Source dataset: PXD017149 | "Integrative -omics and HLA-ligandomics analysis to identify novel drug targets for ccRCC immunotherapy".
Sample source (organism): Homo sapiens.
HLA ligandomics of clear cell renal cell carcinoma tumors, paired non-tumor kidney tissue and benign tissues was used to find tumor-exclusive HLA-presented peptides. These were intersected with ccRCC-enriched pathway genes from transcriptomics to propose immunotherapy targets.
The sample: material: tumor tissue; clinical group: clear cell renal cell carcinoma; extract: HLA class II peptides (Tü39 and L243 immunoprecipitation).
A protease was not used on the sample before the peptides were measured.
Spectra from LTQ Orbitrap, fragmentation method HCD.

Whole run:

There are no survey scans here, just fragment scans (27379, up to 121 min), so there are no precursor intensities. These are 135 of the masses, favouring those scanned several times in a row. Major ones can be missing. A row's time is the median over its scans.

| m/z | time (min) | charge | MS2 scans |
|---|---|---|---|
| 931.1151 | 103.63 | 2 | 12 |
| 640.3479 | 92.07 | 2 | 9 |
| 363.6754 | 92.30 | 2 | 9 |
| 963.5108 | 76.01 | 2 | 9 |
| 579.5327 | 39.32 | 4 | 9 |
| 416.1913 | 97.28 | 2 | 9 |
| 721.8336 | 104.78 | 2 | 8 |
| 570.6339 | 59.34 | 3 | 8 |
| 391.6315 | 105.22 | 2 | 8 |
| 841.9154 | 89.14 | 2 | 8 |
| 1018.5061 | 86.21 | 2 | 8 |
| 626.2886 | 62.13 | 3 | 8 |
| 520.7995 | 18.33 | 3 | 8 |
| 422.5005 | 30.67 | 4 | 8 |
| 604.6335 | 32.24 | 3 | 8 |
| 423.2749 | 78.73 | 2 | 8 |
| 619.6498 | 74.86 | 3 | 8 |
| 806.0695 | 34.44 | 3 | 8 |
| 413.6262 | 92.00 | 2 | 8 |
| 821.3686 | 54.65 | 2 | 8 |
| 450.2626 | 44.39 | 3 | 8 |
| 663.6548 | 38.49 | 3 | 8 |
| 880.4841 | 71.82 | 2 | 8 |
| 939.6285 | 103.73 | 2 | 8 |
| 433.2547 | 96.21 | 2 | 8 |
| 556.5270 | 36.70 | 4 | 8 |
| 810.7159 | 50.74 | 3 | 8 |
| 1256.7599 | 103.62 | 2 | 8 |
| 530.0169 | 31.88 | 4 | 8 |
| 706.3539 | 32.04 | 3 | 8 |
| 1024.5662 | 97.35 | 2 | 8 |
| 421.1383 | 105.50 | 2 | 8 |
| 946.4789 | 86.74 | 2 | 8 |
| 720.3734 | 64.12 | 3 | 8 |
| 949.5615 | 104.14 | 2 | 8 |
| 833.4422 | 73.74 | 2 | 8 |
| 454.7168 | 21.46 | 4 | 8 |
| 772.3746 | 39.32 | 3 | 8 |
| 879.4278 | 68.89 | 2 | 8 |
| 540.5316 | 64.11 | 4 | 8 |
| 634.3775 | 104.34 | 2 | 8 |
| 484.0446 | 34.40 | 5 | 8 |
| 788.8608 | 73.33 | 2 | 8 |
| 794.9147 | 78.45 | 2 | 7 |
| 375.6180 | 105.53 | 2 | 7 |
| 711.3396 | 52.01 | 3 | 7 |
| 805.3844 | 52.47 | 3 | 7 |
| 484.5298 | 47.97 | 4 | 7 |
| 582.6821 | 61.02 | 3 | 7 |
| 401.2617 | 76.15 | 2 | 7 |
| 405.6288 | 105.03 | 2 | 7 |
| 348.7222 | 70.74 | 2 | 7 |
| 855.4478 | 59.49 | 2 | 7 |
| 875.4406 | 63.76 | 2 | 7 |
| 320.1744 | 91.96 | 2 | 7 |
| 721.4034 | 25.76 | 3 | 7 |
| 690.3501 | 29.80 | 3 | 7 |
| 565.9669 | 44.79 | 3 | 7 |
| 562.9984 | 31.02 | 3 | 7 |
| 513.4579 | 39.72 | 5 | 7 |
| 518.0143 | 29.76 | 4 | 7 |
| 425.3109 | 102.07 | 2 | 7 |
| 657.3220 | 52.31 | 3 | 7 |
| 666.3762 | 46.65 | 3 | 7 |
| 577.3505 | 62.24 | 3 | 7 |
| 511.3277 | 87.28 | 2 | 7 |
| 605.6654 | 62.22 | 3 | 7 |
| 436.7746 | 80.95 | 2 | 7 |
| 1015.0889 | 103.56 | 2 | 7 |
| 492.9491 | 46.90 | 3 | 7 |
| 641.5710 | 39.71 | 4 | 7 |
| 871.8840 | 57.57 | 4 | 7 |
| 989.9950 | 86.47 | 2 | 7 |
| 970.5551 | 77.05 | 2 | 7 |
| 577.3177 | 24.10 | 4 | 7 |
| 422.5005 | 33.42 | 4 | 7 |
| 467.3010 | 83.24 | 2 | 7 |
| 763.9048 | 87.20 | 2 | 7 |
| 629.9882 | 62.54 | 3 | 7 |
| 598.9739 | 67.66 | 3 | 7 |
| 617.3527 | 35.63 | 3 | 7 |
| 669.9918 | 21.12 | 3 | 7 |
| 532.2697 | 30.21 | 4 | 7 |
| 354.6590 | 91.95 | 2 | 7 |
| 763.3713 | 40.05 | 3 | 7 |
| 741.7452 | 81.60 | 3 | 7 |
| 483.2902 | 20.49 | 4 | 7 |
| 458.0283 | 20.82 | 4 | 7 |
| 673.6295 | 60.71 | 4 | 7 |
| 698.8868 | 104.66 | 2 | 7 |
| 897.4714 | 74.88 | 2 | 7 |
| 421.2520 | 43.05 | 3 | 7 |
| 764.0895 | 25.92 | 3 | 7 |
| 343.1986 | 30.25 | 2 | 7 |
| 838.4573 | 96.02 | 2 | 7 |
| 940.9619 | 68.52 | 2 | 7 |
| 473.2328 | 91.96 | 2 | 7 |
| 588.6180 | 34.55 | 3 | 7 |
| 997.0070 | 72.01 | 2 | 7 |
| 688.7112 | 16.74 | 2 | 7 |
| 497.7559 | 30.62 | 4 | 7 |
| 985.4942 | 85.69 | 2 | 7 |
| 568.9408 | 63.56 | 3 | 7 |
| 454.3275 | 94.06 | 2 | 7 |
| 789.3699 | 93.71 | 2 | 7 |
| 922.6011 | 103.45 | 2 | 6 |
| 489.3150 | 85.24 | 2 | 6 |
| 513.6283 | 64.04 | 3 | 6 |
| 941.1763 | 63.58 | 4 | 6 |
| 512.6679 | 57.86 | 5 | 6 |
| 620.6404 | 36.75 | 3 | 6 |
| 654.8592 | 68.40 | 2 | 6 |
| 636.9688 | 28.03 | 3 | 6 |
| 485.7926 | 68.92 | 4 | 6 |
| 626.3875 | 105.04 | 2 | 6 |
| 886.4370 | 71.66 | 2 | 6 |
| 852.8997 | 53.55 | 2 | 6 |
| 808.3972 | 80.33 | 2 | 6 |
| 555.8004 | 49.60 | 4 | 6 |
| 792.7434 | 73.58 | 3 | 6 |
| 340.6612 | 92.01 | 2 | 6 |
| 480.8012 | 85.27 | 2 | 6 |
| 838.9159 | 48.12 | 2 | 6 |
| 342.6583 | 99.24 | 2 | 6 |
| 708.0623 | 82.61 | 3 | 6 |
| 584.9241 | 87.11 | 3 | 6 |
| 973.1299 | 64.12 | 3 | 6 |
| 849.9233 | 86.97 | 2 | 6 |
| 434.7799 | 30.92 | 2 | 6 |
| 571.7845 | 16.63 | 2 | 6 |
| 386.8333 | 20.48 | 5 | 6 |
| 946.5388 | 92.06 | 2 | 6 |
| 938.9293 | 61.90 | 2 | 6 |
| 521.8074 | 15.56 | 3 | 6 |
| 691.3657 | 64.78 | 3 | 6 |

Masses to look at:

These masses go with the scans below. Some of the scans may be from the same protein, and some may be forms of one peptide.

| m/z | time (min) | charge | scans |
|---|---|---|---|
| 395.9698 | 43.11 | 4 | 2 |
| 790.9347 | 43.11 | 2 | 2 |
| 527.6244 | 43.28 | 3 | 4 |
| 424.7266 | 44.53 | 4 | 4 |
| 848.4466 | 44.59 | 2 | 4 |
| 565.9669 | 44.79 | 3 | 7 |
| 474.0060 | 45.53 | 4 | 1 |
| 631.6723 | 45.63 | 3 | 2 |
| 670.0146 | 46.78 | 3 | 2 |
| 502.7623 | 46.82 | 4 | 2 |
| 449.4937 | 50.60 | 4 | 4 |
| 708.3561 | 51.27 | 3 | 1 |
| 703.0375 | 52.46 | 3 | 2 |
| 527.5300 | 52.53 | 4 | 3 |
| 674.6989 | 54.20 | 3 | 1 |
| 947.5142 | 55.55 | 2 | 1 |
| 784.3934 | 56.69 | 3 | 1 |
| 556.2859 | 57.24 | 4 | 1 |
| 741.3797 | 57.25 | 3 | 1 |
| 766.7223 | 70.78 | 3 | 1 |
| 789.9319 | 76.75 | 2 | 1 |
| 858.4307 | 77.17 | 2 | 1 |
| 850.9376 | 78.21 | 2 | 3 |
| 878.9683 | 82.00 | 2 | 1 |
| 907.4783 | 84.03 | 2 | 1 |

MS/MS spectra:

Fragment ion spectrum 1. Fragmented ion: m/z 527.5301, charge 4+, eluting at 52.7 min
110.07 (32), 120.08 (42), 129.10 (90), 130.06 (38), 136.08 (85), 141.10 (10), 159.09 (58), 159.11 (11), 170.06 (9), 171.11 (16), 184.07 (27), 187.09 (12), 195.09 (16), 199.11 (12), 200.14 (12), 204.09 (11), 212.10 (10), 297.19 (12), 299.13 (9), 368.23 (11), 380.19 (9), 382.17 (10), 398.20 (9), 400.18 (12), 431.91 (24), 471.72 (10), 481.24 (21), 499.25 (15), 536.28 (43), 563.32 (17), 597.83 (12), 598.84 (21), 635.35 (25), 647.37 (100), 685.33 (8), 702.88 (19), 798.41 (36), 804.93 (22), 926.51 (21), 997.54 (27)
Fragment matches: 536.28 y4 | 635.35 y5 | 798.41 y6 | 926.51 y7 | 997.54 y8 | 563.32 y9++ | 598.84 y10++ | 647.37 y11++ | 431.91 y11+++ | 804.93 y13++ | 199.11 b2 | 400.18 b4 | 499.25 b5 | 685.33 b6 | 702.88 y12-H2O++ | 382.17 b4-H2O | 481.24 b5-H2O | 171.11 a2 | 200.14 AK internal | 212.10 PN internal | 297.19 PAK internal | 299.13 PNS internal | 368.23 PAKA internal | 398.20 PNSV internal | 120.08 F immonium | 136.08 Y immonium | 159.09 W immonium
Interpretation: TPNSVWEPAKAKYVFRDV
Confidence: confident
Also possible: n/a
Protein: Complement C1s subcomponent (C1S, P09871)

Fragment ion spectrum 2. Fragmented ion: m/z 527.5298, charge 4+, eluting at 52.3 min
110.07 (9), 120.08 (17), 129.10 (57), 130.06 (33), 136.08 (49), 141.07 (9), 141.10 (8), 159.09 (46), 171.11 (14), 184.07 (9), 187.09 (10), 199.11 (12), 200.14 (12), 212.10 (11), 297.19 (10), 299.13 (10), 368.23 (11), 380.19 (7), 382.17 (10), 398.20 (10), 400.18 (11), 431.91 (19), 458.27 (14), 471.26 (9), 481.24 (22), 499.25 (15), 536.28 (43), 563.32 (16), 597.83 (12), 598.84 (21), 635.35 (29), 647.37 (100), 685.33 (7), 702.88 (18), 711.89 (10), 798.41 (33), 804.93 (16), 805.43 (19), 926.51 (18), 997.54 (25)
The same precursor as scan 1 and at about the same time. Shared peaks include that scan's y6, y7, y8, y9++, y10++, y11++, y11+++ and y13++.
Fragment matches: 536.28 y4 | 635.35 y5 | 798.41 y6 | 926.51 y7 | 997.54 y8 | 563.32 y9++ | 598.84 y10++ | 647.37 y11++ | 431.91 y11+++ | 711.89 y12++ | 804.93 y13++ | 199.11 b2 | 400.18 b4 | 499.25 b5 | 685.33 b6 | 702.88 y12-H2O++ | 382.17 b4-H2O | 481.24 b5-H2O | 171.11 a2 | 471.26 a5 | 200.14 AK internal | 212.10 PN internal | 297.19 PAK internal | 299.13 PNS internal | 368.23 PAKA internal | 398.20 PNSV internal | 120.08 F immonium | 136.08 Y immonium | 159.09 W immonium | 805.43 y13++ iso1
Interpretation: TPNSVWEPAKAKYVFRDV
Confidence: confident
Also possible: n/a
Protein: Complement C1s subcomponent (C1S, P09871)

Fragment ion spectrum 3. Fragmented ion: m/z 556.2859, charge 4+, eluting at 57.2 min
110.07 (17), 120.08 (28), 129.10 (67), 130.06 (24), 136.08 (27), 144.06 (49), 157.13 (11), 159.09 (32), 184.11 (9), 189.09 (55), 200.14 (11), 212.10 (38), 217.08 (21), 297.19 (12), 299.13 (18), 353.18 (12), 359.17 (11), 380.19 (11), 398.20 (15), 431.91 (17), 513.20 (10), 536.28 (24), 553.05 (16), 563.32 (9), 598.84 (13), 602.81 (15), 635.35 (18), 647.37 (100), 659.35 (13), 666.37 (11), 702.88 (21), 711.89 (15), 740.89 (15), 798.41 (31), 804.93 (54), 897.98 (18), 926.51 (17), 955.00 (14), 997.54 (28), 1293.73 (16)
Compared with scan 1, this peptide measures about 115.02 Da heavier. The peaks in common include scan 1's y6, y7, y8, y9++, y10++, y11++, y11+++ and y13++.
Fragment matches: 536.28 y4 | 635.35 y5 | 798.41 y6 | 926.51 y7 | 997.54 y8 | 563.32 y9++ | 598.84 y10++ | 1293.73 y11 | 647.37 y11++ | 431.91 y11+++ | 711.89 y12++ | 804.93 y13++ | 897.98 y15++ | 955.00 y16++ | 217.08 b2 | 702.88 y12-H2O++ | 189.09 a2 | 184.11 PN-CO internal | 200.14 AK internal | 212.10 PN internal | 297.19 PAK internal | 299.13 PNS internal | 398.20 PNSV internal | 120.08 F immonium | 136.08 Y immonium | 159.09 W immonium
Interpretation: DTPNSVWEPAKAKYVFRDV
Confidence: confident
Also possible: n/a
Protein: Complement C1s subcomponent (C1S, P09871)

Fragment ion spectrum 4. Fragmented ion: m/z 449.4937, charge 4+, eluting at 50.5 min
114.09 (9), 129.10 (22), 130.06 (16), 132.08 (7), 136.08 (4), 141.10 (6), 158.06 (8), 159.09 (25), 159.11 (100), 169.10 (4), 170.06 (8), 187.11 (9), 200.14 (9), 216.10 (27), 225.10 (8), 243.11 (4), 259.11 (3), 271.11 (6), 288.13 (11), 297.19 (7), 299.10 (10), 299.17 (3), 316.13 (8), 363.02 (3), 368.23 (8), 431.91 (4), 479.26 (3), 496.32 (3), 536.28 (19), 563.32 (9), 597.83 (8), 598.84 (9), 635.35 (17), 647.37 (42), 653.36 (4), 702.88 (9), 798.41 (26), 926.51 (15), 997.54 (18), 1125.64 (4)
Against scan 2, the neutral mass is about 312.14 Da lighter. Shared peaks include that scan's y4, y5, y7, y9++, y10++, y11++ and y11+++. Shifted by that mass: that scan's b5 to 187.11 (b2 here).
Fragment matches: 536.28 y4 | 635.35 y5 | 926.51 y7 | 1125.64 y9 | 563.32 y9++ | 598.84 y10++ | 647.37 y11++ | 431.91 y11+++ | 187.11 b2 | 798.41 b7 | 997.54 b9 | 702.88 y12-H2O++ | 169.10 b2-H2O | 159.11 a2 | 200.14 AK internal | 288.13 WE-CO internal | 297.19 PAK internal | 316.13 WE internal | 368.23 PAKA internal | 496.32 PAKAK internal | 136.08 Y immonium | 159.09 W immonium
Interpretation: SVWEPAKAKYVFRDV
Confidence: confident
Also possible: n/a
Protein: Complement C1s subcomponent (C1S, P09871)

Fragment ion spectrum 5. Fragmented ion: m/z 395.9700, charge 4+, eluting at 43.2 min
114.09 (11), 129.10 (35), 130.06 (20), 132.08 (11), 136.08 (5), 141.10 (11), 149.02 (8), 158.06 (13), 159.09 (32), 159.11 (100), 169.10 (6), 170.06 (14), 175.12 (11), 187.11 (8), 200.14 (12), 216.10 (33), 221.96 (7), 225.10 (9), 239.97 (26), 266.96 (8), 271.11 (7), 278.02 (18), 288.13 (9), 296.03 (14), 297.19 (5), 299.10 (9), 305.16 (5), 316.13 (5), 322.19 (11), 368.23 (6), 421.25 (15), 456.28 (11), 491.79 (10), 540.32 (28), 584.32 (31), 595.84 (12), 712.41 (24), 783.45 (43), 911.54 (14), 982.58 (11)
Against scan 4, the neutral mass is about 214.09 Da lighter. Recurring here: that scan's b2. Shifted by that mass, divided by the ion's charge: scan 4's y4 to 322.19 (y2 here), y5 to 421.25 (y3 here), y7 to 712.41 (y5 here), y9 to 911.54 (y7 here), y9++ to 456.28 (y7++ here).
Fragment matches: 175.12 y1 | 322.19 y2 | 421.25 y3 | 584.32 y4 | 712.41 y5 | 783.45 y6 | 911.54 y7 | 456.28 y7++ | 982.58 y8 | 491.79 y8++ | 540.32 y9++ | 187.11 b2 | 305.16 y2-NH3 | 595.84 y10-H2O++ | 169.10 b2-H2O | 159.11 a2 | 200.14 AK internal | 288.13 WE-CO internal | 297.19 PAK internal | 316.13 WE internal | 368.23 PAKA internal | 136.08 Y immonium | 159.09 W immonium
Interpretation: SVWEPAKAKYVFR
Confidence: confident
Also possible: n/a
Protein: Complement C1s subcomponent (C1S, P09871)

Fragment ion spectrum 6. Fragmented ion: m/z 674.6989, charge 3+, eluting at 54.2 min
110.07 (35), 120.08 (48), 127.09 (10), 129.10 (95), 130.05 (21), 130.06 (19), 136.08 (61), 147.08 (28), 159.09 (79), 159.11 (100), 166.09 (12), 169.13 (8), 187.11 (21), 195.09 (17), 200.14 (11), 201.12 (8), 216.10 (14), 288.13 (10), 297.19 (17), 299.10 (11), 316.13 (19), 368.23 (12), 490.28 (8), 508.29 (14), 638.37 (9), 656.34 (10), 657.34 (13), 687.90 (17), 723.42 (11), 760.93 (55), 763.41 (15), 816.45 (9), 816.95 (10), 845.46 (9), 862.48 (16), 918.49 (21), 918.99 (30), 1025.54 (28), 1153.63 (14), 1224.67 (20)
Compared with scan 4, the neutral mass is about 227.13 Da heavier. Recurring here: that scan's b2. Shifted by that mass, divided by the ion's charge: that scan's y4 to 763.41 (y6 here), y5 to 862.48 (y7 here), y7 to 1153.63 (y9 here), y11++ to 760.93 (y13++ here).
Fragment matches: 147.08 y1 | 763.41 y6 | 862.48 y7 | 1025.54 y8 | 1153.63 y9 | 1224.67 y10 | 760.93 y13++ | 918.49 y15++ | 187.11 b2 | 130.05 y1-NH3 | 816.45 y14-H2O++ | 159.11 a2 | 200.14 AK internal | 288.13 WE-CO internal | 297.19 PAK internal | 316.13 WE internal | 368.23 PAKA internal | 120.08 F immonium | 136.08 Y immonium | 159.09 W immonium | 816.95 y14-H2O++ iso1 | 918.99 y15++ iso1
Interpretation: SVWEPAKAKYVFRDVVQ
Confidence: confident
Also possible: n/a
Protein: Complement C1s subcomponent (C1S, P09871)

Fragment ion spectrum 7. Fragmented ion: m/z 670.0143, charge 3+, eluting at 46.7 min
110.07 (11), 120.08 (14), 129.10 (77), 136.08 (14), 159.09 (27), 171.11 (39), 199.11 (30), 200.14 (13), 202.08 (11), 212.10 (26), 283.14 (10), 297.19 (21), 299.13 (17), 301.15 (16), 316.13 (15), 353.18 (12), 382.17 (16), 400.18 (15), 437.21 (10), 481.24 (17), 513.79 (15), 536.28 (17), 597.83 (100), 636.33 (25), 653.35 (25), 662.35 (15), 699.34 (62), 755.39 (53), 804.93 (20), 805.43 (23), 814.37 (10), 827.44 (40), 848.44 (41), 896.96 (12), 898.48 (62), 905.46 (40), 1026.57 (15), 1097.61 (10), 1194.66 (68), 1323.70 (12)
Relative to scan 2, this peptide measures about 99.07 Da lighter. The peaks in common include scan 2's b2 and b4. Shifted by that mass: that scan's y4 to 437.21 (y3 here), y5 to 536.28 (y4 here), y6 to 699.34 (y5 here), y7 to 827.44 (y6 here), y8 to 898.48 (y7 here).
Fragment matches: 437.21 y3 | 536.28 y4 | 699.34 y5 | 827.44 y6 | 898.48 y7 | 1026.57 y8 | 513.79 y8++ | 1097.61 y9 | 1194.66 y10 | 597.83 y10++ | 1323.70 y11 | 662.35 y11++ | 755.39 y12++ | 804.93 y13++ | 848.44 y14++ | 905.46 y15++ | 636.33 y16+++ | 199.11 b2 | 400.18 b4 | 814.37 b7 | 653.35 y11-H2O++ | 896.96 y15-NH3++ | 382.17 b4-H2O | 481.24 b5-H2O | 171.11 a2 | 200.14 AK internal | 202.08 NS internal | 212.10 PN internal | 283.14 NSV-H2O internal | 297.19 PAK internal | 299.13 PNS internal | 301.15 NSV internal | 316.13 WE internal | 120.08 F immonium | 136.08 Y immonium | 159.09 W immonium | 805.43 y13++ iso1
Interpretation: TPNSVWEPAKAKYVFRD
Confidence: confident
Also possible: n/a
Protein: Complement C1s subcomponent (C1S, P09871)

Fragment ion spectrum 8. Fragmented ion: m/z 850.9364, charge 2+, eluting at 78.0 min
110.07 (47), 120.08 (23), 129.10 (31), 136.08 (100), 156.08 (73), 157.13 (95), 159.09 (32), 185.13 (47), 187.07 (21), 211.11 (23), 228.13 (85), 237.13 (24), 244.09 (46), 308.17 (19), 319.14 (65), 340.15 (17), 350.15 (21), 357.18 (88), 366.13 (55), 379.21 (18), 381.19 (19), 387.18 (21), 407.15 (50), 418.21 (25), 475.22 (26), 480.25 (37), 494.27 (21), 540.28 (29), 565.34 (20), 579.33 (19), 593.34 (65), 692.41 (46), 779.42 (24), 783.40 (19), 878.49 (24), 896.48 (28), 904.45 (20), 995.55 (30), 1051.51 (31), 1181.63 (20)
Fragment matches: 540.28 y5 | 783.40 y8 | 896.48 y9 | 995.55 y10 | 1181.63 y11 | 228.13 b2 | 357.18 b3 | 187.07 y2-H2O | 211.11 b2-NH3 | 340.15 b3-NH3 | 308.17 AHV internal | 379.21 AAHV internal | 381.19 TAAH internal | 407.15 NEY internal | 110.07 H immonium | 136.08 Y immonium | 159.09 W immonium
Interpretation: INEYWVLTAAHVVEG
Confidence: confident
Also possible: n/a
Protein: Complement C1s subcomponent (C1S, P09871)
Likely co-fragmented peptide: AISDYVFNTASLVYH (2+, m/z 850.42): 156.08 y1 | 185.13 b2 | 319.14 y2 | 387.18 b4 | 418.21 y3 | 904.45 y8 | 1051.51 y9

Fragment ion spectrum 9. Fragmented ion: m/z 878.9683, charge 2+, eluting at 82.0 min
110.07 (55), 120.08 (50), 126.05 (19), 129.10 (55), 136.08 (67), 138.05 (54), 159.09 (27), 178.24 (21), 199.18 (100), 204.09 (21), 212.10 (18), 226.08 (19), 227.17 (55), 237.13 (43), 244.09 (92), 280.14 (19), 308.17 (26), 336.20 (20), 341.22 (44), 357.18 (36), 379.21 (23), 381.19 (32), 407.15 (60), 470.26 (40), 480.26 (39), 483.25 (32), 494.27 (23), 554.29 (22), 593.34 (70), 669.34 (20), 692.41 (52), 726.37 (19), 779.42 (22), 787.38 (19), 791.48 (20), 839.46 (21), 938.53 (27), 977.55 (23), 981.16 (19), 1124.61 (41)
Fragment matches: 483.25 y4 | 554.29 y5 | 726.37 y7 | 839.46 y8 | 938.53 y9 | 1124.61 y10 | 227.17 b2 | 341.22 b3 | 470.26 b4 | 199.18 a2 | 280.14 AAH internal | 308.17 AHV internal | 336.20 HVV internal | 357.18 INE internal | 379.21 AAHV internal | 381.19 TAAH internal | 407.15 NEY internal | 110.07 H immonium | 136.08 Y immonium | 159.09 W immonium
Interpretation: LINEYWVLTAAHVVE
Confidence: confident
Also possible: n/a
Protein: Complement C1s subcomponent (C1S, P09871)

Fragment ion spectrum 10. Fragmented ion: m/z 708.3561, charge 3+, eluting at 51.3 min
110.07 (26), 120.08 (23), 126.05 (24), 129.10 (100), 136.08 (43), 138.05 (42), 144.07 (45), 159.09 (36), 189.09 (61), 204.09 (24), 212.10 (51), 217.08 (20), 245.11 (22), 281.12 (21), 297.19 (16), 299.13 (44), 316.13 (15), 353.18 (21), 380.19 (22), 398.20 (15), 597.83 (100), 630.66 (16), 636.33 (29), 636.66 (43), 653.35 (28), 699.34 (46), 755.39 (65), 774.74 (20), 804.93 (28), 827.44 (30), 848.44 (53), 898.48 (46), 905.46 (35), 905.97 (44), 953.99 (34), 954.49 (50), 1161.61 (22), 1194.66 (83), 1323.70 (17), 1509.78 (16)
Compared with scan 3, this peptide measures about 99.07 Da lighter. Recurring here: that scan's b2. Shifted by that mass, divided by the ion's charge: that scan's y6 to 699.34 (y5 here), y7 to 827.44 (y6 here), y8 to 898.48 (y7 here), y11 to 1194.66 (y10 here), y11++ to 597.83 (y10++ here).
Fragment matches: 699.34 y5 | 827.44 y6 | 898.48 y7 | 1194.66 y10 | 597.83 y10++ | 1323.70 y11 | 1509.78 y12 | 755.39 y12++ | 804.93 y13++ | 848.44 y14++ | 905.46 y15++ | 953.99 y16++ | 636.33 y16+++ | 217.08 b2 | 653.35 y11-H2O++ | 189.09 a2 | 212.10 PN internal | 281.12 PNS-H2O internal | 297.19 PAK internal | 299.13 PNS internal | 316.13 WE internal | 398.20 PNSV internal | 120.08 F immonium | 136.08 Y immonium | 159.09 W immonium | 636.66 y16+++ iso1 | 905.97 y15++ iso1 | 954.49 y16++ iso1
Interpretation: DTPNSVWEPAKAKYVFRD
Confidence: confident
Also possible: n/a
Protein: Complement C1s subcomponent (C1S, P09871)

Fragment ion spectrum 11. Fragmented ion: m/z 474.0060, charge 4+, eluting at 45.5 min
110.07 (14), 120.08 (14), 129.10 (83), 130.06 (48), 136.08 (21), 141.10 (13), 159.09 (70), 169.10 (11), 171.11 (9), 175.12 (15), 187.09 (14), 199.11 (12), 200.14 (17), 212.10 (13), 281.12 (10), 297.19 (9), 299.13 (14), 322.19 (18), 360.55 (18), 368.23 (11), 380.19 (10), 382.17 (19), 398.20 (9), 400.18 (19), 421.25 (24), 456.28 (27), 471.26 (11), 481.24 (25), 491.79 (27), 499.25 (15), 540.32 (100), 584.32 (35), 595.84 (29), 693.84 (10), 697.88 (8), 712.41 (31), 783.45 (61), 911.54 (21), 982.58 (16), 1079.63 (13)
Relative to scan 7, this peptide measures about 115.03 Da lighter. The peaks in common include scan 7's b2 and b4. Shifted by that mass: scan 7's y3 to 322.19 (y2 here), y4 to 421.25 (y3 here), y5 to 584.32 (y4 here), y6 to 712.41 (y5 here), y7 to 783.45 (y6 here).
Fragment matches: 175.12 y1 | 322.19 y2 | 421.25 y3 | 584.32 y4 | 712.41 y5 | 783.45 y6 | 911.54 y7 | 456.28 y7++ | 982.58 y8 | 491.79 y8++ | 1079.63 y9 | 540.32 y9++ | 360.55 y9+++ | 697.88 y11++ | 199.11 b2 | 400.18 b4 | 499.25 b5 | 595.84 y10-H2O++ | 382.17 b4-H2O | 481.24 b5-H2O | 171.11 a2 | 471.26 a5 | 141.10 PA-CO internal | 169.10 PA internal | 200.14 AK internal | 212.10 PN internal | 281.12 PNS-H2O internal | 297.19 PAK internal | 299.13 PNS internal | 368.23 PAKA internal | 398.20 PNSV internal | 120.08 F immonium | 136.08 Y immonium | 159.09 W immonium
Interpretation: TPNSVWEPAKAKYVFR
Confidence: confident
Also possible: n/a
Protein: Complement C1s subcomponent (C1S, P09871)

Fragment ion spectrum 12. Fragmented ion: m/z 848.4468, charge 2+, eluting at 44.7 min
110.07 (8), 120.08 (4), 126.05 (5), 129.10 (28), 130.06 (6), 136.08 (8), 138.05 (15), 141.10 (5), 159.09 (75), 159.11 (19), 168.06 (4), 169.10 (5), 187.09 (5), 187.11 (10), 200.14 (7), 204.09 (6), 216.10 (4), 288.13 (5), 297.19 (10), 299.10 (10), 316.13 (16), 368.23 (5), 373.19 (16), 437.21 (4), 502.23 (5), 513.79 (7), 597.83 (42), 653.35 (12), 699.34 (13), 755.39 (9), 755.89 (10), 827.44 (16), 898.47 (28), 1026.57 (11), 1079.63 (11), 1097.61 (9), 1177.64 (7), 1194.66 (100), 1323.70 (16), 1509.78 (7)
Compared with scan 4, this peptide measures about 99.07 Da lighter. Shared peaks include scan 4's b2. Moved by the same mass, divided by the ion's charge: scan 4's y4 to 437.21 (y3 here), y7 to 827.44 (y6 here), y9 to 1026.57 (y8 here), y9++ to 513.79 (y8++ here), y11++ to 597.83 (y10++ here).
Fragment matches: 437.21 y3 | 699.34 y5 | 827.44 y6 | 898.47 y7 | 1026.57 y8 | 513.79 y8++ | 1097.61 y9 | 1194.66 y10 | 597.83 y10++ | 1323.70 y11 | 1509.78 y12 | 755.39 y12++ | 187.11 b2 | 373.19 b3 | 502.23 b4 | 1177.64 y10-NH3 | 653.35 y11-H2O++ | 169.10 b2-H2O | 159.11 a2 | 200.14 AK internal | 288.13 WE-CO internal | 297.19 PAK internal | 316.13 WE internal | 368.23 PAKA internal | 120.08 F immonium | 136.08 Y immonium | 159.09 W immonium | 755.89 y12++ iso1
Interpretation: SVWEPAKAKYVFRD
Confidence: confident
Also possible: n/a
Protein: Complement C1s subcomponent (C1S, P09871)

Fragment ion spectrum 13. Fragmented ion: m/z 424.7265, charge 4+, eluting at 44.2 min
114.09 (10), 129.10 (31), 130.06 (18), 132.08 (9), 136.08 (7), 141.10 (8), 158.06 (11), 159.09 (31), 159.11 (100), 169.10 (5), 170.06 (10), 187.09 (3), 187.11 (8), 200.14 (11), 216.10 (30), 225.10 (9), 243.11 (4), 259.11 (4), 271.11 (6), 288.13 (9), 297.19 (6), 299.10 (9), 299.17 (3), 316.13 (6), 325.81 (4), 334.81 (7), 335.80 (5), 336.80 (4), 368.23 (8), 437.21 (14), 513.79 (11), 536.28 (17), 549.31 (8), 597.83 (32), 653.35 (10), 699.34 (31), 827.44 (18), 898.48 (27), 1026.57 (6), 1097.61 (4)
The same neutral mass as scan 12, at another charge and at about the same time. Shared peaks include that scan's y3, y5, y6, y7, y8, y8++, y9 and y10++.
Fragment matches: 437.21 y3 | 536.28 y4 | 699.34 y5 | 827.44 y6 | 898.48 y7 | 1026.57 y8 | 513.79 y8++ | 1097.61 y9 | 549.31 y9++ | 597.83 y10++ | 187.11 b2 | 653.35 y11-H2O++ | 169.10 b2-H2O | 159.11 a2 | 200.14 AK internal | 288.13 WE-CO internal | 297.19 PAK internal | 316.13 WE internal | 368.23 PAKA internal | 136.08 Y immonium | 159.09 W immonium
Interpretation: SVWEPAKAKYVFRD
Confidence: confident
Also possible: n/a
Protein: Complement C1s subcomponent (C1S, P09871)

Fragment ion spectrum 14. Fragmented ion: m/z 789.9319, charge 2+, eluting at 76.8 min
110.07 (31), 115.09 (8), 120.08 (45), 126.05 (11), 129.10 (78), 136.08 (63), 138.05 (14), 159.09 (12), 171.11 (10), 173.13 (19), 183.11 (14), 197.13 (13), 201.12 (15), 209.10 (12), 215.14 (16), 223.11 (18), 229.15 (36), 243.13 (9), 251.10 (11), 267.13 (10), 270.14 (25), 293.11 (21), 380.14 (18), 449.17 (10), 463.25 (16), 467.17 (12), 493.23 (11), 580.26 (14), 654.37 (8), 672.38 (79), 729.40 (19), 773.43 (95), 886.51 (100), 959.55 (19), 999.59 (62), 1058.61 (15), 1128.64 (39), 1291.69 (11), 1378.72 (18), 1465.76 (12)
Fragment matches: 672.38 y5 | 773.43 y6 | 886.51 y7 | 999.59 y8 | 1128.64 y9 | 1291.69 y10 | 1378.72 y11 | 1465.76 y12 | 201.12 b2 | 580.26 b5 | 215.14 y2-H2O | 654.37 y5-H2O | 183.11 b2-H2O | 270.14 b3-H2O | 173.13 a2 | 223.11 SY-CO internal | 243.13 EI internal | 251.10 SY internal | 293.11 YE internal | 380.14 SYE internal | 467.17 SSYE internal | 493.23 SYEI internal | 136.08 Y immonium | 159.09 W immonium
Interpretation: LSSYEIITPWRLT
Confidence: confident
Also possible: n/a
Protein: Disintegrin and metalloproteinase domain-containing protein 9 (ADAM9, Q13443)

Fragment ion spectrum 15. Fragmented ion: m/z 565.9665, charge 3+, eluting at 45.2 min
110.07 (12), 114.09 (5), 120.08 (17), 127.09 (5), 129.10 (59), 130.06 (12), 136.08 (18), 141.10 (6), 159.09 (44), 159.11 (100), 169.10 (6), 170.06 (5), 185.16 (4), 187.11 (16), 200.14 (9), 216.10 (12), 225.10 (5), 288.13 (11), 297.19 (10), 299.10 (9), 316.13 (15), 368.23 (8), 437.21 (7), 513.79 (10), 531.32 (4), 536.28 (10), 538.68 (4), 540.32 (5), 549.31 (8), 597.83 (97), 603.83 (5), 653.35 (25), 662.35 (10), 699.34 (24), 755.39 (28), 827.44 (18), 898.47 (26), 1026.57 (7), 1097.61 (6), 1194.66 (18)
The same neutral mass as scan 13, in a different charge state. Recurring here: that scan's y5, y6, y7, y8, y8++, y9, y9++ and y10++.
Fragment matches: 437.21 y3 | 536.28 y4 | 699.34 y5 | 827.44 y6 | 898.47 y7 | 1026.57 y8 | 513.79 y8++ | 1097.61 y9 | 549.31 y9++ | 1194.66 y10 | 597.83 y10++ | 662.35 y11++ | 755.39 y12++ | 187.11 b2 | 653.35 y11-H2O++ | 169.10 b2-H2O | 159.11 a2 | 200.14 AK internal | 288.13 WE-CO internal | 297.19 PAK internal | 316.13 WE internal | 368.23 PAKA internal | 120.08 F immonium | 136.08 Y immonium | 159.09 W immonium
Interpretation: SVWEPAKAKYVFRD
Confidence: confident
Also possible: n/a
Protein: Complement C1s subcomponent (C1S, P09871)

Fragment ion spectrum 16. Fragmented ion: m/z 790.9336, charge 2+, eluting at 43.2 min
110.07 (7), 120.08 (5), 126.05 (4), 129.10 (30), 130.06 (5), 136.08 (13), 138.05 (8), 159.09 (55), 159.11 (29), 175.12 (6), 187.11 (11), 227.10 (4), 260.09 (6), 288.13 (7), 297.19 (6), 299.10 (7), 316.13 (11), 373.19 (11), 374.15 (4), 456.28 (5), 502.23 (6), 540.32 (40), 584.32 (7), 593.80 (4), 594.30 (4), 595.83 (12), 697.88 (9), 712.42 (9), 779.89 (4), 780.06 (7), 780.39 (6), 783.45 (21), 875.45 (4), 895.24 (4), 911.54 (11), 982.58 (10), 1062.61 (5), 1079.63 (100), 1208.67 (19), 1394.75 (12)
Same neutral mass as scan 5, at another charge and at about the same time. Shared peaks include that scan's y1, y4, y5, y6, y7, y7++, y8 and y9++.
Fragment matches: 175.12 y1 | 584.32 y4 | 712.42 y5 | 783.45 y6 | 911.54 y7 | 456.28 y7++ | 982.58 y8 | 1079.63 y9 | 540.32 y9++ | 1208.67 y10 | 1394.75 y11 | 697.88 y11++ | 187.11 b2 | 373.19 b3 | 502.23 b4 | 1062.61 y9-NH3 | 595.83 y10-H2O++ | 159.11 a2 | 227.10 EP internal | 288.13 WE-CO internal | 297.19 PAK internal | 316.13 WE internal | 120.08 F immonium | 136.08 Y immonium | 159.09 W immonium
Interpretation: SVWEPAKAKYVFR
Confidence: confident
Also possible: n/a
Protein: Complement C1s subcomponent (C1S, P09871)

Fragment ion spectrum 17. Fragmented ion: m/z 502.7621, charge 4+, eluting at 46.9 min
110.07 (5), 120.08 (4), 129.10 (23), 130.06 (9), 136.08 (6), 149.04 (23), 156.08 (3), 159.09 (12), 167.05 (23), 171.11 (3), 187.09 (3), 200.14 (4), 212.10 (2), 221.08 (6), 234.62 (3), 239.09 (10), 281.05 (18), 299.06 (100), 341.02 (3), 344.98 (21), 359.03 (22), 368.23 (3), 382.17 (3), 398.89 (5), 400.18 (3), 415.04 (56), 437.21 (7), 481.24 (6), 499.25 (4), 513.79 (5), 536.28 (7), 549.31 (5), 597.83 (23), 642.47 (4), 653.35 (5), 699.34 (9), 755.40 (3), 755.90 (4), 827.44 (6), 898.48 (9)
The same neutral mass as scan 7, in a different charge state and at about the same time. Recurring here: scan 7's y3, y4, y5, y6, y7, y8++, y10++ and y12++.
Fragment matches: 437.21 y3 | 536.28 y4 | 699.34 y5 | 827.44 y6 | 898.48 y7 | 513.79 y8++ | 549.31 y9++ | 597.83 y10++ | 398.89 y10+++ | 755.40 y12++ | 400.18 b4 | 499.25 b5 | 653.35 y11-H2O++ | 382.17 b4-H2O | 481.24 b5-H2O | 171.11 a2 | 368.23 PAKA internal | 120.08 F immonium | 136.08 Y immonium | 159.09 W immonium | 755.90 y12++ iso1
Interpretation: TPNSVWEPAKAKYVFRD
Confidence: confident
Also possible: n/a
Protein: Complement C1s subcomponent (C1S, P09871)

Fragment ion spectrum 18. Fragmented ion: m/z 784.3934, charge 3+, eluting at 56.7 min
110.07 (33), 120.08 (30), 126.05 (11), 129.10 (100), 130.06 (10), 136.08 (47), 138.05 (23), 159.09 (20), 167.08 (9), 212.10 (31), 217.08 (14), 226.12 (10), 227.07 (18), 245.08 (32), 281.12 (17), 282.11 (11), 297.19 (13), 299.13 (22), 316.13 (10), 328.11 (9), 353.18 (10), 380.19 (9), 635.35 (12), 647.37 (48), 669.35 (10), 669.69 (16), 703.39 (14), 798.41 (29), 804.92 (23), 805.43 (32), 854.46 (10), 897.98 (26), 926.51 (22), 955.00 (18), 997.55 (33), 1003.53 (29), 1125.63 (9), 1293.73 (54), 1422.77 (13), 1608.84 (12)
Against scan 3, the neutral mass is about 129.04 Da heavier. The peaks in common include scan 3's y6, y7, y8, y11, y11++, y13++, y15++ and y16++.
Fragment matches: 635.35 y5 | 798.41 y6 | 926.51 y7 | 997.55 y8 | 1125.63 y9 | 1293.73 y11 | 647.37 y11++ | 1422.77 y12 | 1608.84 y13 | 804.92 y13++ | 854.46 y14++ | 897.98 y15++ | 955.00 y16++ | 1003.53 y17++ | 669.35 y17+++ | 245.08 b2 | 227.07 b2-H2O | 328.11 b3-H2O | 217.08 a2 | 212.10 PN internal | 281.12 PNS-H2O internal | 297.19 PAK internal | 299.13 PNS internal | 316.13 WE internal | 120.08 F immonium | 136.08 Y immonium | 159.09 W immonium | 669.69 y17+++ iso1 | 805.43 y13++ iso1
Interpretation: EDTPNSVWEPAKAKYVFRDV
Confidence: confident
Also possible: n/a
Protein: Complement C1s subcomponent (C1S, P09871)

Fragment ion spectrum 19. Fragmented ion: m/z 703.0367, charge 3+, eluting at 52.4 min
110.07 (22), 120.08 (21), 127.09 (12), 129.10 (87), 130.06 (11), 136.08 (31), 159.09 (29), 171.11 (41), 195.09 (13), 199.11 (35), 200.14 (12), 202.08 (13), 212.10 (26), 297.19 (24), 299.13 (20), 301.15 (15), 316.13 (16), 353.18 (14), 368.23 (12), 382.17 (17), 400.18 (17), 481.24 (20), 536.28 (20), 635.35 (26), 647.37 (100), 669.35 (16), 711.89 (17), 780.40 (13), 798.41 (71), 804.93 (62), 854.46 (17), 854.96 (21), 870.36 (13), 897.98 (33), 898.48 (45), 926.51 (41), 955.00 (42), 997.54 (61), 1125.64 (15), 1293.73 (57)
The same neutral mass as scan 2, at another charge and at about the same time. Recurring here: scan 2's y4, y5, y6, y7, y8, y11++, y12++ and y13++.
Fragment matches: 536.28 y4 | 635.35 y5 | 798.41 y6 | 926.51 y7 | 997.54 y8 | 1125.64 y9 | 1293.73 y11 | 647.37 y11++ | 711.89 y12++ | 804.93 y13++ | 854.46 y14++ | 897.98 y15++ | 955.00 y16++ | 669.35 y17+++ | 199.11 b2 | 400.18 b4 | 780.40 y6-H2O | 382.17 b4-H2O | 481.24 b5-H2O | 171.11 a2 | 200.14 AK internal | 202.08 NS internal | 212.10 PN internal | 297.19 PAK internal | 299.13 PNS internal | 301.15 NSV internal | 316.13 WE internal | 368.23 PAKA internal | 120.08 F immonium | 136.08 Y immonium | 159.09 W immonium | 854.96 y14++ iso1 | 898.48 y15++ iso1
Interpretation: TPNSVWEPAKAKYVFRDV
Confidence: confident
Also possible: n/a
Protein: Complement C1s subcomponent (C1S, P09871)

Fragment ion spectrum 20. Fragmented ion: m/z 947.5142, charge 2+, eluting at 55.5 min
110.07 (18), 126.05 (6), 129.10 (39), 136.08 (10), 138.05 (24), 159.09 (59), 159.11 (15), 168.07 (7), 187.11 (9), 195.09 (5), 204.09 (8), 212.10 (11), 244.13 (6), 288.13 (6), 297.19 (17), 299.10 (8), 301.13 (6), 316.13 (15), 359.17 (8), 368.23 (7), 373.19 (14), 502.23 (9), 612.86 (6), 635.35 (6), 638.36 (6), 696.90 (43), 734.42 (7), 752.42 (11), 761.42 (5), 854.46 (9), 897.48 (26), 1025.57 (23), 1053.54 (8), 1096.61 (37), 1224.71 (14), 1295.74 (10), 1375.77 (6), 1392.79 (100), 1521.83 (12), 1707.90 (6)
Relative to scan 4, this peptide measures about 99.07 Da heavier. The peaks in common include that scan's b2. Shifted by that mass, divided by the ion's charge: that scan's y4 to 635.35 (y5 here), y5 to 734.42 (y6 here), y7 to 1025.57 (y8 here), y9 to 1224.71 (y10 here), y9++ to 612.86 (y10++ here).
Fragment matches: 635.35 y5 | 734.42 y6 | 897.48 y7 | 1025.57 y8 | 1096.61 y9 | 1224.71 y10 | 612.86 y10++ | 1295.74 y11 | 1392.79 y12 | 696.90 y12++ | 1521.83 y13 | 761.42 y13++ | 1707.90 y14 | 854.46 y14++ | 187.11 b2 | 373.19 b3 | 502.23 b4 | 1375.77 y12-NH3 | 752.42 y13-H2O++ | 159.11 a2 | 288.13 WE-CO internal | 297.19 PAK internal | 316.13 WE internal | 368.23 PAKA internal | 136.08 Y immonium | 159.09 W immonium
Interpretation: SVWEPAKAKYVFRDVV
Confidence: confident
Also possible: n/a
Protein: Complement C1s subcomponent (C1S, P09871)

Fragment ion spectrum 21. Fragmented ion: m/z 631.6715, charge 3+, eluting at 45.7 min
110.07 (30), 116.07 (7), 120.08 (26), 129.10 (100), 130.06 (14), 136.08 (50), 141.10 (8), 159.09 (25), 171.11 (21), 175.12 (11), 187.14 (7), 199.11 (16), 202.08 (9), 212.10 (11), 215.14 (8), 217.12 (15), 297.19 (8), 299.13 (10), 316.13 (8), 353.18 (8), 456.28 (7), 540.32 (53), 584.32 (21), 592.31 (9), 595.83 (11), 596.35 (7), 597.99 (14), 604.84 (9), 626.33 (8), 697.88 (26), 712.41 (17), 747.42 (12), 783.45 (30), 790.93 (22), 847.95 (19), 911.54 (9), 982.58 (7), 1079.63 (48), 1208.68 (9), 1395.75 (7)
The same neutral mass as scan 11, in a different charge state and at about the same time. Shared peaks include scan 11's y5, y6, y7, y7++, y8, y9, y9++ and y11++.
Fragment matches: 175.12 y1 | 584.32 y4 | 712.41 y5 | 783.45 y6 | 911.54 y7 | 456.28 y7++ | 982.58 y8 | 1079.63 y9 | 540.32 y9++ | 1208.68 y10 | 604.84 y10++ | 697.88 y11++ | 747.42 y12++ | 790.93 y13++ | 847.95 y14++ | 597.99 y15+++ | 199.11 b2 | 595.83 y10-H2O++ | 171.11 a2 | 202.08 NS internal | 212.10 PN internal | 297.19 PAK internal | 299.13 PNS internal | 316.13 WE internal | 120.08 F immonium | 136.08 Y immonium | 159.09 W immonium
Interpretation: TPNSVWEPAKAKYVFR
Confidence: confident
Also possible: n/a
Protein: Complement C1s subcomponent (C1S, P09871)

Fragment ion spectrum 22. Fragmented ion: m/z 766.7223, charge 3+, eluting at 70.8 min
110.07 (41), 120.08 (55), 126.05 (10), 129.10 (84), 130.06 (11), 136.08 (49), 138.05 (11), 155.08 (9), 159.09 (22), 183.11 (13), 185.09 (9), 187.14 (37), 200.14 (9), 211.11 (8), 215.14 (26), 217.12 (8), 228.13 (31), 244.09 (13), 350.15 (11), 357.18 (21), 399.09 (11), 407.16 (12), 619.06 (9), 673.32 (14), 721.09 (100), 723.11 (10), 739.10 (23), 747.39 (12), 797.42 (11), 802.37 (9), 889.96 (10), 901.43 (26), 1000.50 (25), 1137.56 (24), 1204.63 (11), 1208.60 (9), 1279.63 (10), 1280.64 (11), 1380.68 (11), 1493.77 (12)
Compared with scan 8, the neutral mass is about 597.29 Da heavier. The peaks in common include that scan's b2 and b3. Moved by the same mass: that scan's y5 to 1137.56 (y10 here), y8 to 1380.68 (y13 here), y9 to 1493.77 (y14 here).
Fragment matches: 217.12 y2 | 673.32 y6 | 802.37 y7 | 901.43 y8 | 1000.50 y9 | 1137.56 y10 | 1208.60 y11 | 1279.63 y12 | 1380.68 y13 | 1493.77 y14 | 747.39 y14++ | 889.96 y16++ | 228.13 b2 | 357.18 b3 | 211.11 b2-NH3 | 1280.64 b11-H2O | 200.14 a2 | 187.14 LT-CO internal | 215.14 LT internal | 244.09 NE internal | 350.15 YW internal | 407.16 NEY internal | 110.07 H immonium | 136.08 Y immonium | 159.09 W immonium
Interpretation: INEYWVLTAAHVVEGNREPT
Confidence: confident
Also possible: n/a
Protein: Complement C1s subcomponent (C1S, P09871)

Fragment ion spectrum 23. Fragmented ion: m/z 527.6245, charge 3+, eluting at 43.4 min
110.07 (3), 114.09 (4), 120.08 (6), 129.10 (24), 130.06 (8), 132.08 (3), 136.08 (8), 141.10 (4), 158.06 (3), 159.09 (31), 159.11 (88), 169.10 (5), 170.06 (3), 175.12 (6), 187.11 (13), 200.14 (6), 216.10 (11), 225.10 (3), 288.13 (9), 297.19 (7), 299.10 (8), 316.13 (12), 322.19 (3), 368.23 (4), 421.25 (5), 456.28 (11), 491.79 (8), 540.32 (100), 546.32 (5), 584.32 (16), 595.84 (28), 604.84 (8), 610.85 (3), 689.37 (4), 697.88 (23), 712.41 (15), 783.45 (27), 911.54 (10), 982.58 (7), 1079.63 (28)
Same neutral mass as scan 5, in a different charge state and at about the same time. Shared peaks include scan 5's y4, y5, y6, y7, y7++, y8, y8++ and y9++.
Fragment matches: 175.12 y1 | 322.19 y2 | 421.25 y3 | 584.32 y4 | 712.41 y5 | 783.45 y6 | 911.54 y7 | 456.28 y7++ | 982.58 y8 | 491.79 y8++ | 1079.63 y9 | 540.32 y9++ | 604.84 y10++ | 697.88 y11++ | 187.11 b2 | 595.84 y10-H2O++ | 689.37 y11-NH3++ | 169.10 b2-H2O | 159.11 a2 | 200.14 AK internal | 288.13 WE-CO internal | 297.19 PAK internal | 316.13 WE internal | 368.23 PAKA internal | 120.08 F immonium | 136.08 Y immonium | 159.09 W immonium
Interpretation: SVWEPAKAKYVFR
Confidence: confident
Also possible: n/a
Protein: Complement C1s subcomponent (C1S, P09871)

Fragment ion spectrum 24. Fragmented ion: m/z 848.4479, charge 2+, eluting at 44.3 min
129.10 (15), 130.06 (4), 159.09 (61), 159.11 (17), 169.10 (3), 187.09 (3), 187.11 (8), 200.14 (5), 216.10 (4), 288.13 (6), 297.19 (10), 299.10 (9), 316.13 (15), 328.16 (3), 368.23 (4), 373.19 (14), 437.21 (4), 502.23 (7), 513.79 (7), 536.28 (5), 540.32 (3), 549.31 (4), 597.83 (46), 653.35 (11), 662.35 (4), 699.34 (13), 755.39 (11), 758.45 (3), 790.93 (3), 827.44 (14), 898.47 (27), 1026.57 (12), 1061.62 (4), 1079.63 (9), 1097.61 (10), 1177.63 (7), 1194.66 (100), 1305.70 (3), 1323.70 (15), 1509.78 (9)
Same precursor as scan 12 and at about the same time. Recurring here: scan 12's y8, y8++, y9, y10, y10++, y11, y12 and y12++.
Fragment matches: 437.21 y3 | 536.28 y4 | 699.34 y5 | 827.44 y6 | 898.47 y7 | 1026.57 y8 | 513.79 y8++ | 1097.61 y9 | 549.31 y9++ | 1194.66 y10 | 597.83 y10++ | 1323.70 y11 | 662.35 y11++ | 1509.78 y12 | 755.39 y12++ | 187.11 b2 | 373.19 b3 | 502.23 b4 | 1177.63 y10-NH3 | 1305.70 y11-H2O | 653.35 y11-H2O++ | 169.10 b2-H2O | 159.11 a2 | 200.14 AK internal | 288.13 WE-CO internal | 297.19 PAK internal | 316.13 WE internal | 368.23 PAKA internal | 159.09 W immonium
Interpretation: SVWEPAKAKYVFRD
Confidence: confident
Also possible: n/a
Protein: Complement C1s subcomponent (C1S, P09871)

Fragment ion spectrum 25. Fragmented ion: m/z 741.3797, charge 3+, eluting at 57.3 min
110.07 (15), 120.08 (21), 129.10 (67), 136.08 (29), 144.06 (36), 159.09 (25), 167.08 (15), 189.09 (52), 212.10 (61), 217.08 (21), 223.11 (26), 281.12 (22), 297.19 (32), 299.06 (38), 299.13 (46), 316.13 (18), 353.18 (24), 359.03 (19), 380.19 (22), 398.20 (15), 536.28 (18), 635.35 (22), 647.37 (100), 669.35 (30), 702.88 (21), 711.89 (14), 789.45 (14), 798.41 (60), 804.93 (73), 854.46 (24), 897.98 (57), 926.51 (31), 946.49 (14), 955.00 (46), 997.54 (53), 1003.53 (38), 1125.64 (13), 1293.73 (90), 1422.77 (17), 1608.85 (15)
The same neutral mass as scan 3, in a different charge state and at about the same time. Shared peaks include scan 3's y7, y8, y11, y11++, y12++, y13++, y15++ and y16++.
Fragment matches: 536.28 y4 | 635.35 y5 | 798.41 y6 | 926.51 y7 | 997.54 y8 | 1125.64 y9 | 1293.73 y11 | 647.37 y11++ | 1422.77 y12 | 711.89 y12++ | 1608.85 y13 | 804.93 y13++ | 854.46 y14++ | 897.98 y15++ | 955.00 y16++ | 1003.53 y17++ | 669.35 y17+++ | 217.08 b2 | 702.88 y12-H2O++ | 946.49 y16-NH3++ | 189.09 a2 | 212.10 PN internal | 281.12 PNS-H2O internal | 297.19 PAK internal | 299.13 PNS internal | 316.13 WE internal | 398.20 PNSV internal | 120.08 F immonium | 136.08 Y immonium | 159.09 W immonium
Interpretation: DTPNSVWEPAKAKYVFRDV
Confidence: confident
Also possible: n/a
Protein: Complement C1s subcomponent (C1S, P09871)

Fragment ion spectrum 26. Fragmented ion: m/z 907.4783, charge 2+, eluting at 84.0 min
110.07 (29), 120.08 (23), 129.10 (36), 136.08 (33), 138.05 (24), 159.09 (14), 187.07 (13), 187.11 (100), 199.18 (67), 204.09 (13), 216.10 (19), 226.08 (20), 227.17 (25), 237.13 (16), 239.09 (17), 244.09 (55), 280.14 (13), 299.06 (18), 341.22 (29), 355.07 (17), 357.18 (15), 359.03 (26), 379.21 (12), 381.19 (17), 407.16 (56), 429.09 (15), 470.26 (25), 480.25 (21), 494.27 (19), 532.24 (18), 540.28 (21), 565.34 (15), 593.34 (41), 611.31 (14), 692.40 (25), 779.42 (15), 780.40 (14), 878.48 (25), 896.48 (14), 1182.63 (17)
Against scan 9, the neutral mass is about 57.02 Da heavier. Recurring here: scan 9's b2, b3 and b4. Shifted by that mass: that scan's y4 to 540.28 (y5 here), y5 to 611.31 (y6 here), y8 to 896.48 (y9 here).
Fragment matches: 540.28 y5 | 611.31 y6 | 896.48 y9 | 227.17 b2 | 341.22 b3 | 470.26 b4 | 187.07 y2-H2O | 199.18 a2 | 280.14 AAH internal | 357.18 INE internal | 379.21 AAHV internal | 381.19 TAAH internal | 407.16 NEY internal | 110.07 H immonium | 136.08 Y immonium | 159.09 W immonium
Interpretation: LINEYWVLTAAHVVEG
Confidence: probable
Also possible: n/a
Protein: Complement C1s subcomponent (C1S, P09871)

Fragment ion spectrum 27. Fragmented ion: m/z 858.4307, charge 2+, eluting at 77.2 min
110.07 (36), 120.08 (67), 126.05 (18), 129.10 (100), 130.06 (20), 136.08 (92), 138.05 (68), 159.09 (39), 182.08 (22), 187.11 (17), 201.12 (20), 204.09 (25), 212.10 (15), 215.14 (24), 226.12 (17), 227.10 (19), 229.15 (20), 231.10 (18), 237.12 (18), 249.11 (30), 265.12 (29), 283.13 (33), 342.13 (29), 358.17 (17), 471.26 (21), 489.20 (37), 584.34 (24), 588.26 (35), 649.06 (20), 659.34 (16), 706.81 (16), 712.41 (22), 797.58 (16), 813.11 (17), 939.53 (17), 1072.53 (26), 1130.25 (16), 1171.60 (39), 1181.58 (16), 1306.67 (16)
Fragment matches: 182.08 y1 | 283.13 y2 | 358.17 b3 | 471.26 b4 | 584.34 b5 | 1072.53 b9 | 1171.60 b10 | 265.12 y2-H2O | 226.12 b2-NH3 | 342.13 PED internal | 489.20 PEDF internal | 588.26 PEDFV internal | 120.08 F immonium | 136.08 Y immonium
Interpretation: NKDLLPEDFVVYTY
Confidence: confident
Also possible: n/a
Protein: Disintegrin and metalloproteinase domain-containing protein 9 (ADAM9, Q13443)

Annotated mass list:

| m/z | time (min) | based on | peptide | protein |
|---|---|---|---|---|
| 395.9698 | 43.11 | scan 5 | SVWEPAKAKYVFR | C1S |
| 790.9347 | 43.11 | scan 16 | SVWEPAKAKYVFR | C1S |
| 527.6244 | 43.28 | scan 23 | SVWEPAKAKYVFR | C1S |
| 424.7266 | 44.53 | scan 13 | SVWEPAKAKYVFRD | C1S |
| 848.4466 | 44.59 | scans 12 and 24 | SVWEPAKAKYVFRD | C1S |
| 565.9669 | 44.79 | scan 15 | SVWEPAKAKYVFRD | C1S |
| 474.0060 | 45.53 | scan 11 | TPNSVWEPAKAKYVFR | C1S |
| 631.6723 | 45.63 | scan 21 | TPNSVWEPAKAKYVFR | C1S |
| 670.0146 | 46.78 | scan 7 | TPNSVWEPAKAKYVFRD | C1S |
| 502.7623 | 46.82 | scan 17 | TPNSVWEPAKAKYVFRD | C1S |
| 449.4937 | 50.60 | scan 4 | SVWEPAKAKYVFRDV | C1S |
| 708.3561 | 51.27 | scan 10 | DTPNSVWEPAKAKYVFRD | C1S |
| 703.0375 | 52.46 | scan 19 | TPNSVWEPAKAKYVFRDV | C1S |
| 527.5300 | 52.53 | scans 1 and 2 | TPNSVWEPAKAKYVFRDV | C1S |
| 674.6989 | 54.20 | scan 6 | SVWEPAKAKYVFRDVVQ | C1S |
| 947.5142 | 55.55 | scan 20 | SVWEPAKAKYVFRDVV | C1S |
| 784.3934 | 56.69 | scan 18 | EDTPNSVWEPAKAKYVFRDV | C1S |
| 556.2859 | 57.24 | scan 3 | DTPNSVWEPAKAKYVFRDV | C1S |
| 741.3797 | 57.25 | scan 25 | DTPNSVWEPAKAKYVFRDV | C1S |
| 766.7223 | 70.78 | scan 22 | INEYWVLTAAHVVEGNREPT | C1S |
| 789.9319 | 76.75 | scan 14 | LSSYEIITPWRLT | ADAM9 |
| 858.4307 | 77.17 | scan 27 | NKDLLPEDFVVYTY | ADAM9 |
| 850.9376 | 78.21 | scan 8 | INEYWVLTAAHVVEG | C1S |
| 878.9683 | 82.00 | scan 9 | LINEYWVLTAAHVVE | C1S |
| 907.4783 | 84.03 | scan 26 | LINEYWVLTAAHVVEG | C1S |

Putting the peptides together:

- Scans 1, 2, 3, 4, 5, 6, 7, 8, 9, 10, 11, 12, 13, 15, 16, 17, 18, 19, 20, 21, 22, 23, 24, 25 and 26: 15 peptides of Complement C1s subcomponent (C1S, P09871). These scans cover residues 297-318 and 464-484 of its 688 residues.
- Scans 14 and 27: 2 peptides of Disintegrin and metalloproteinase domain-containing protein 9 (ADAM9, Q13443). These scans cover residues 40-52 and 84-97 of its 819 residues.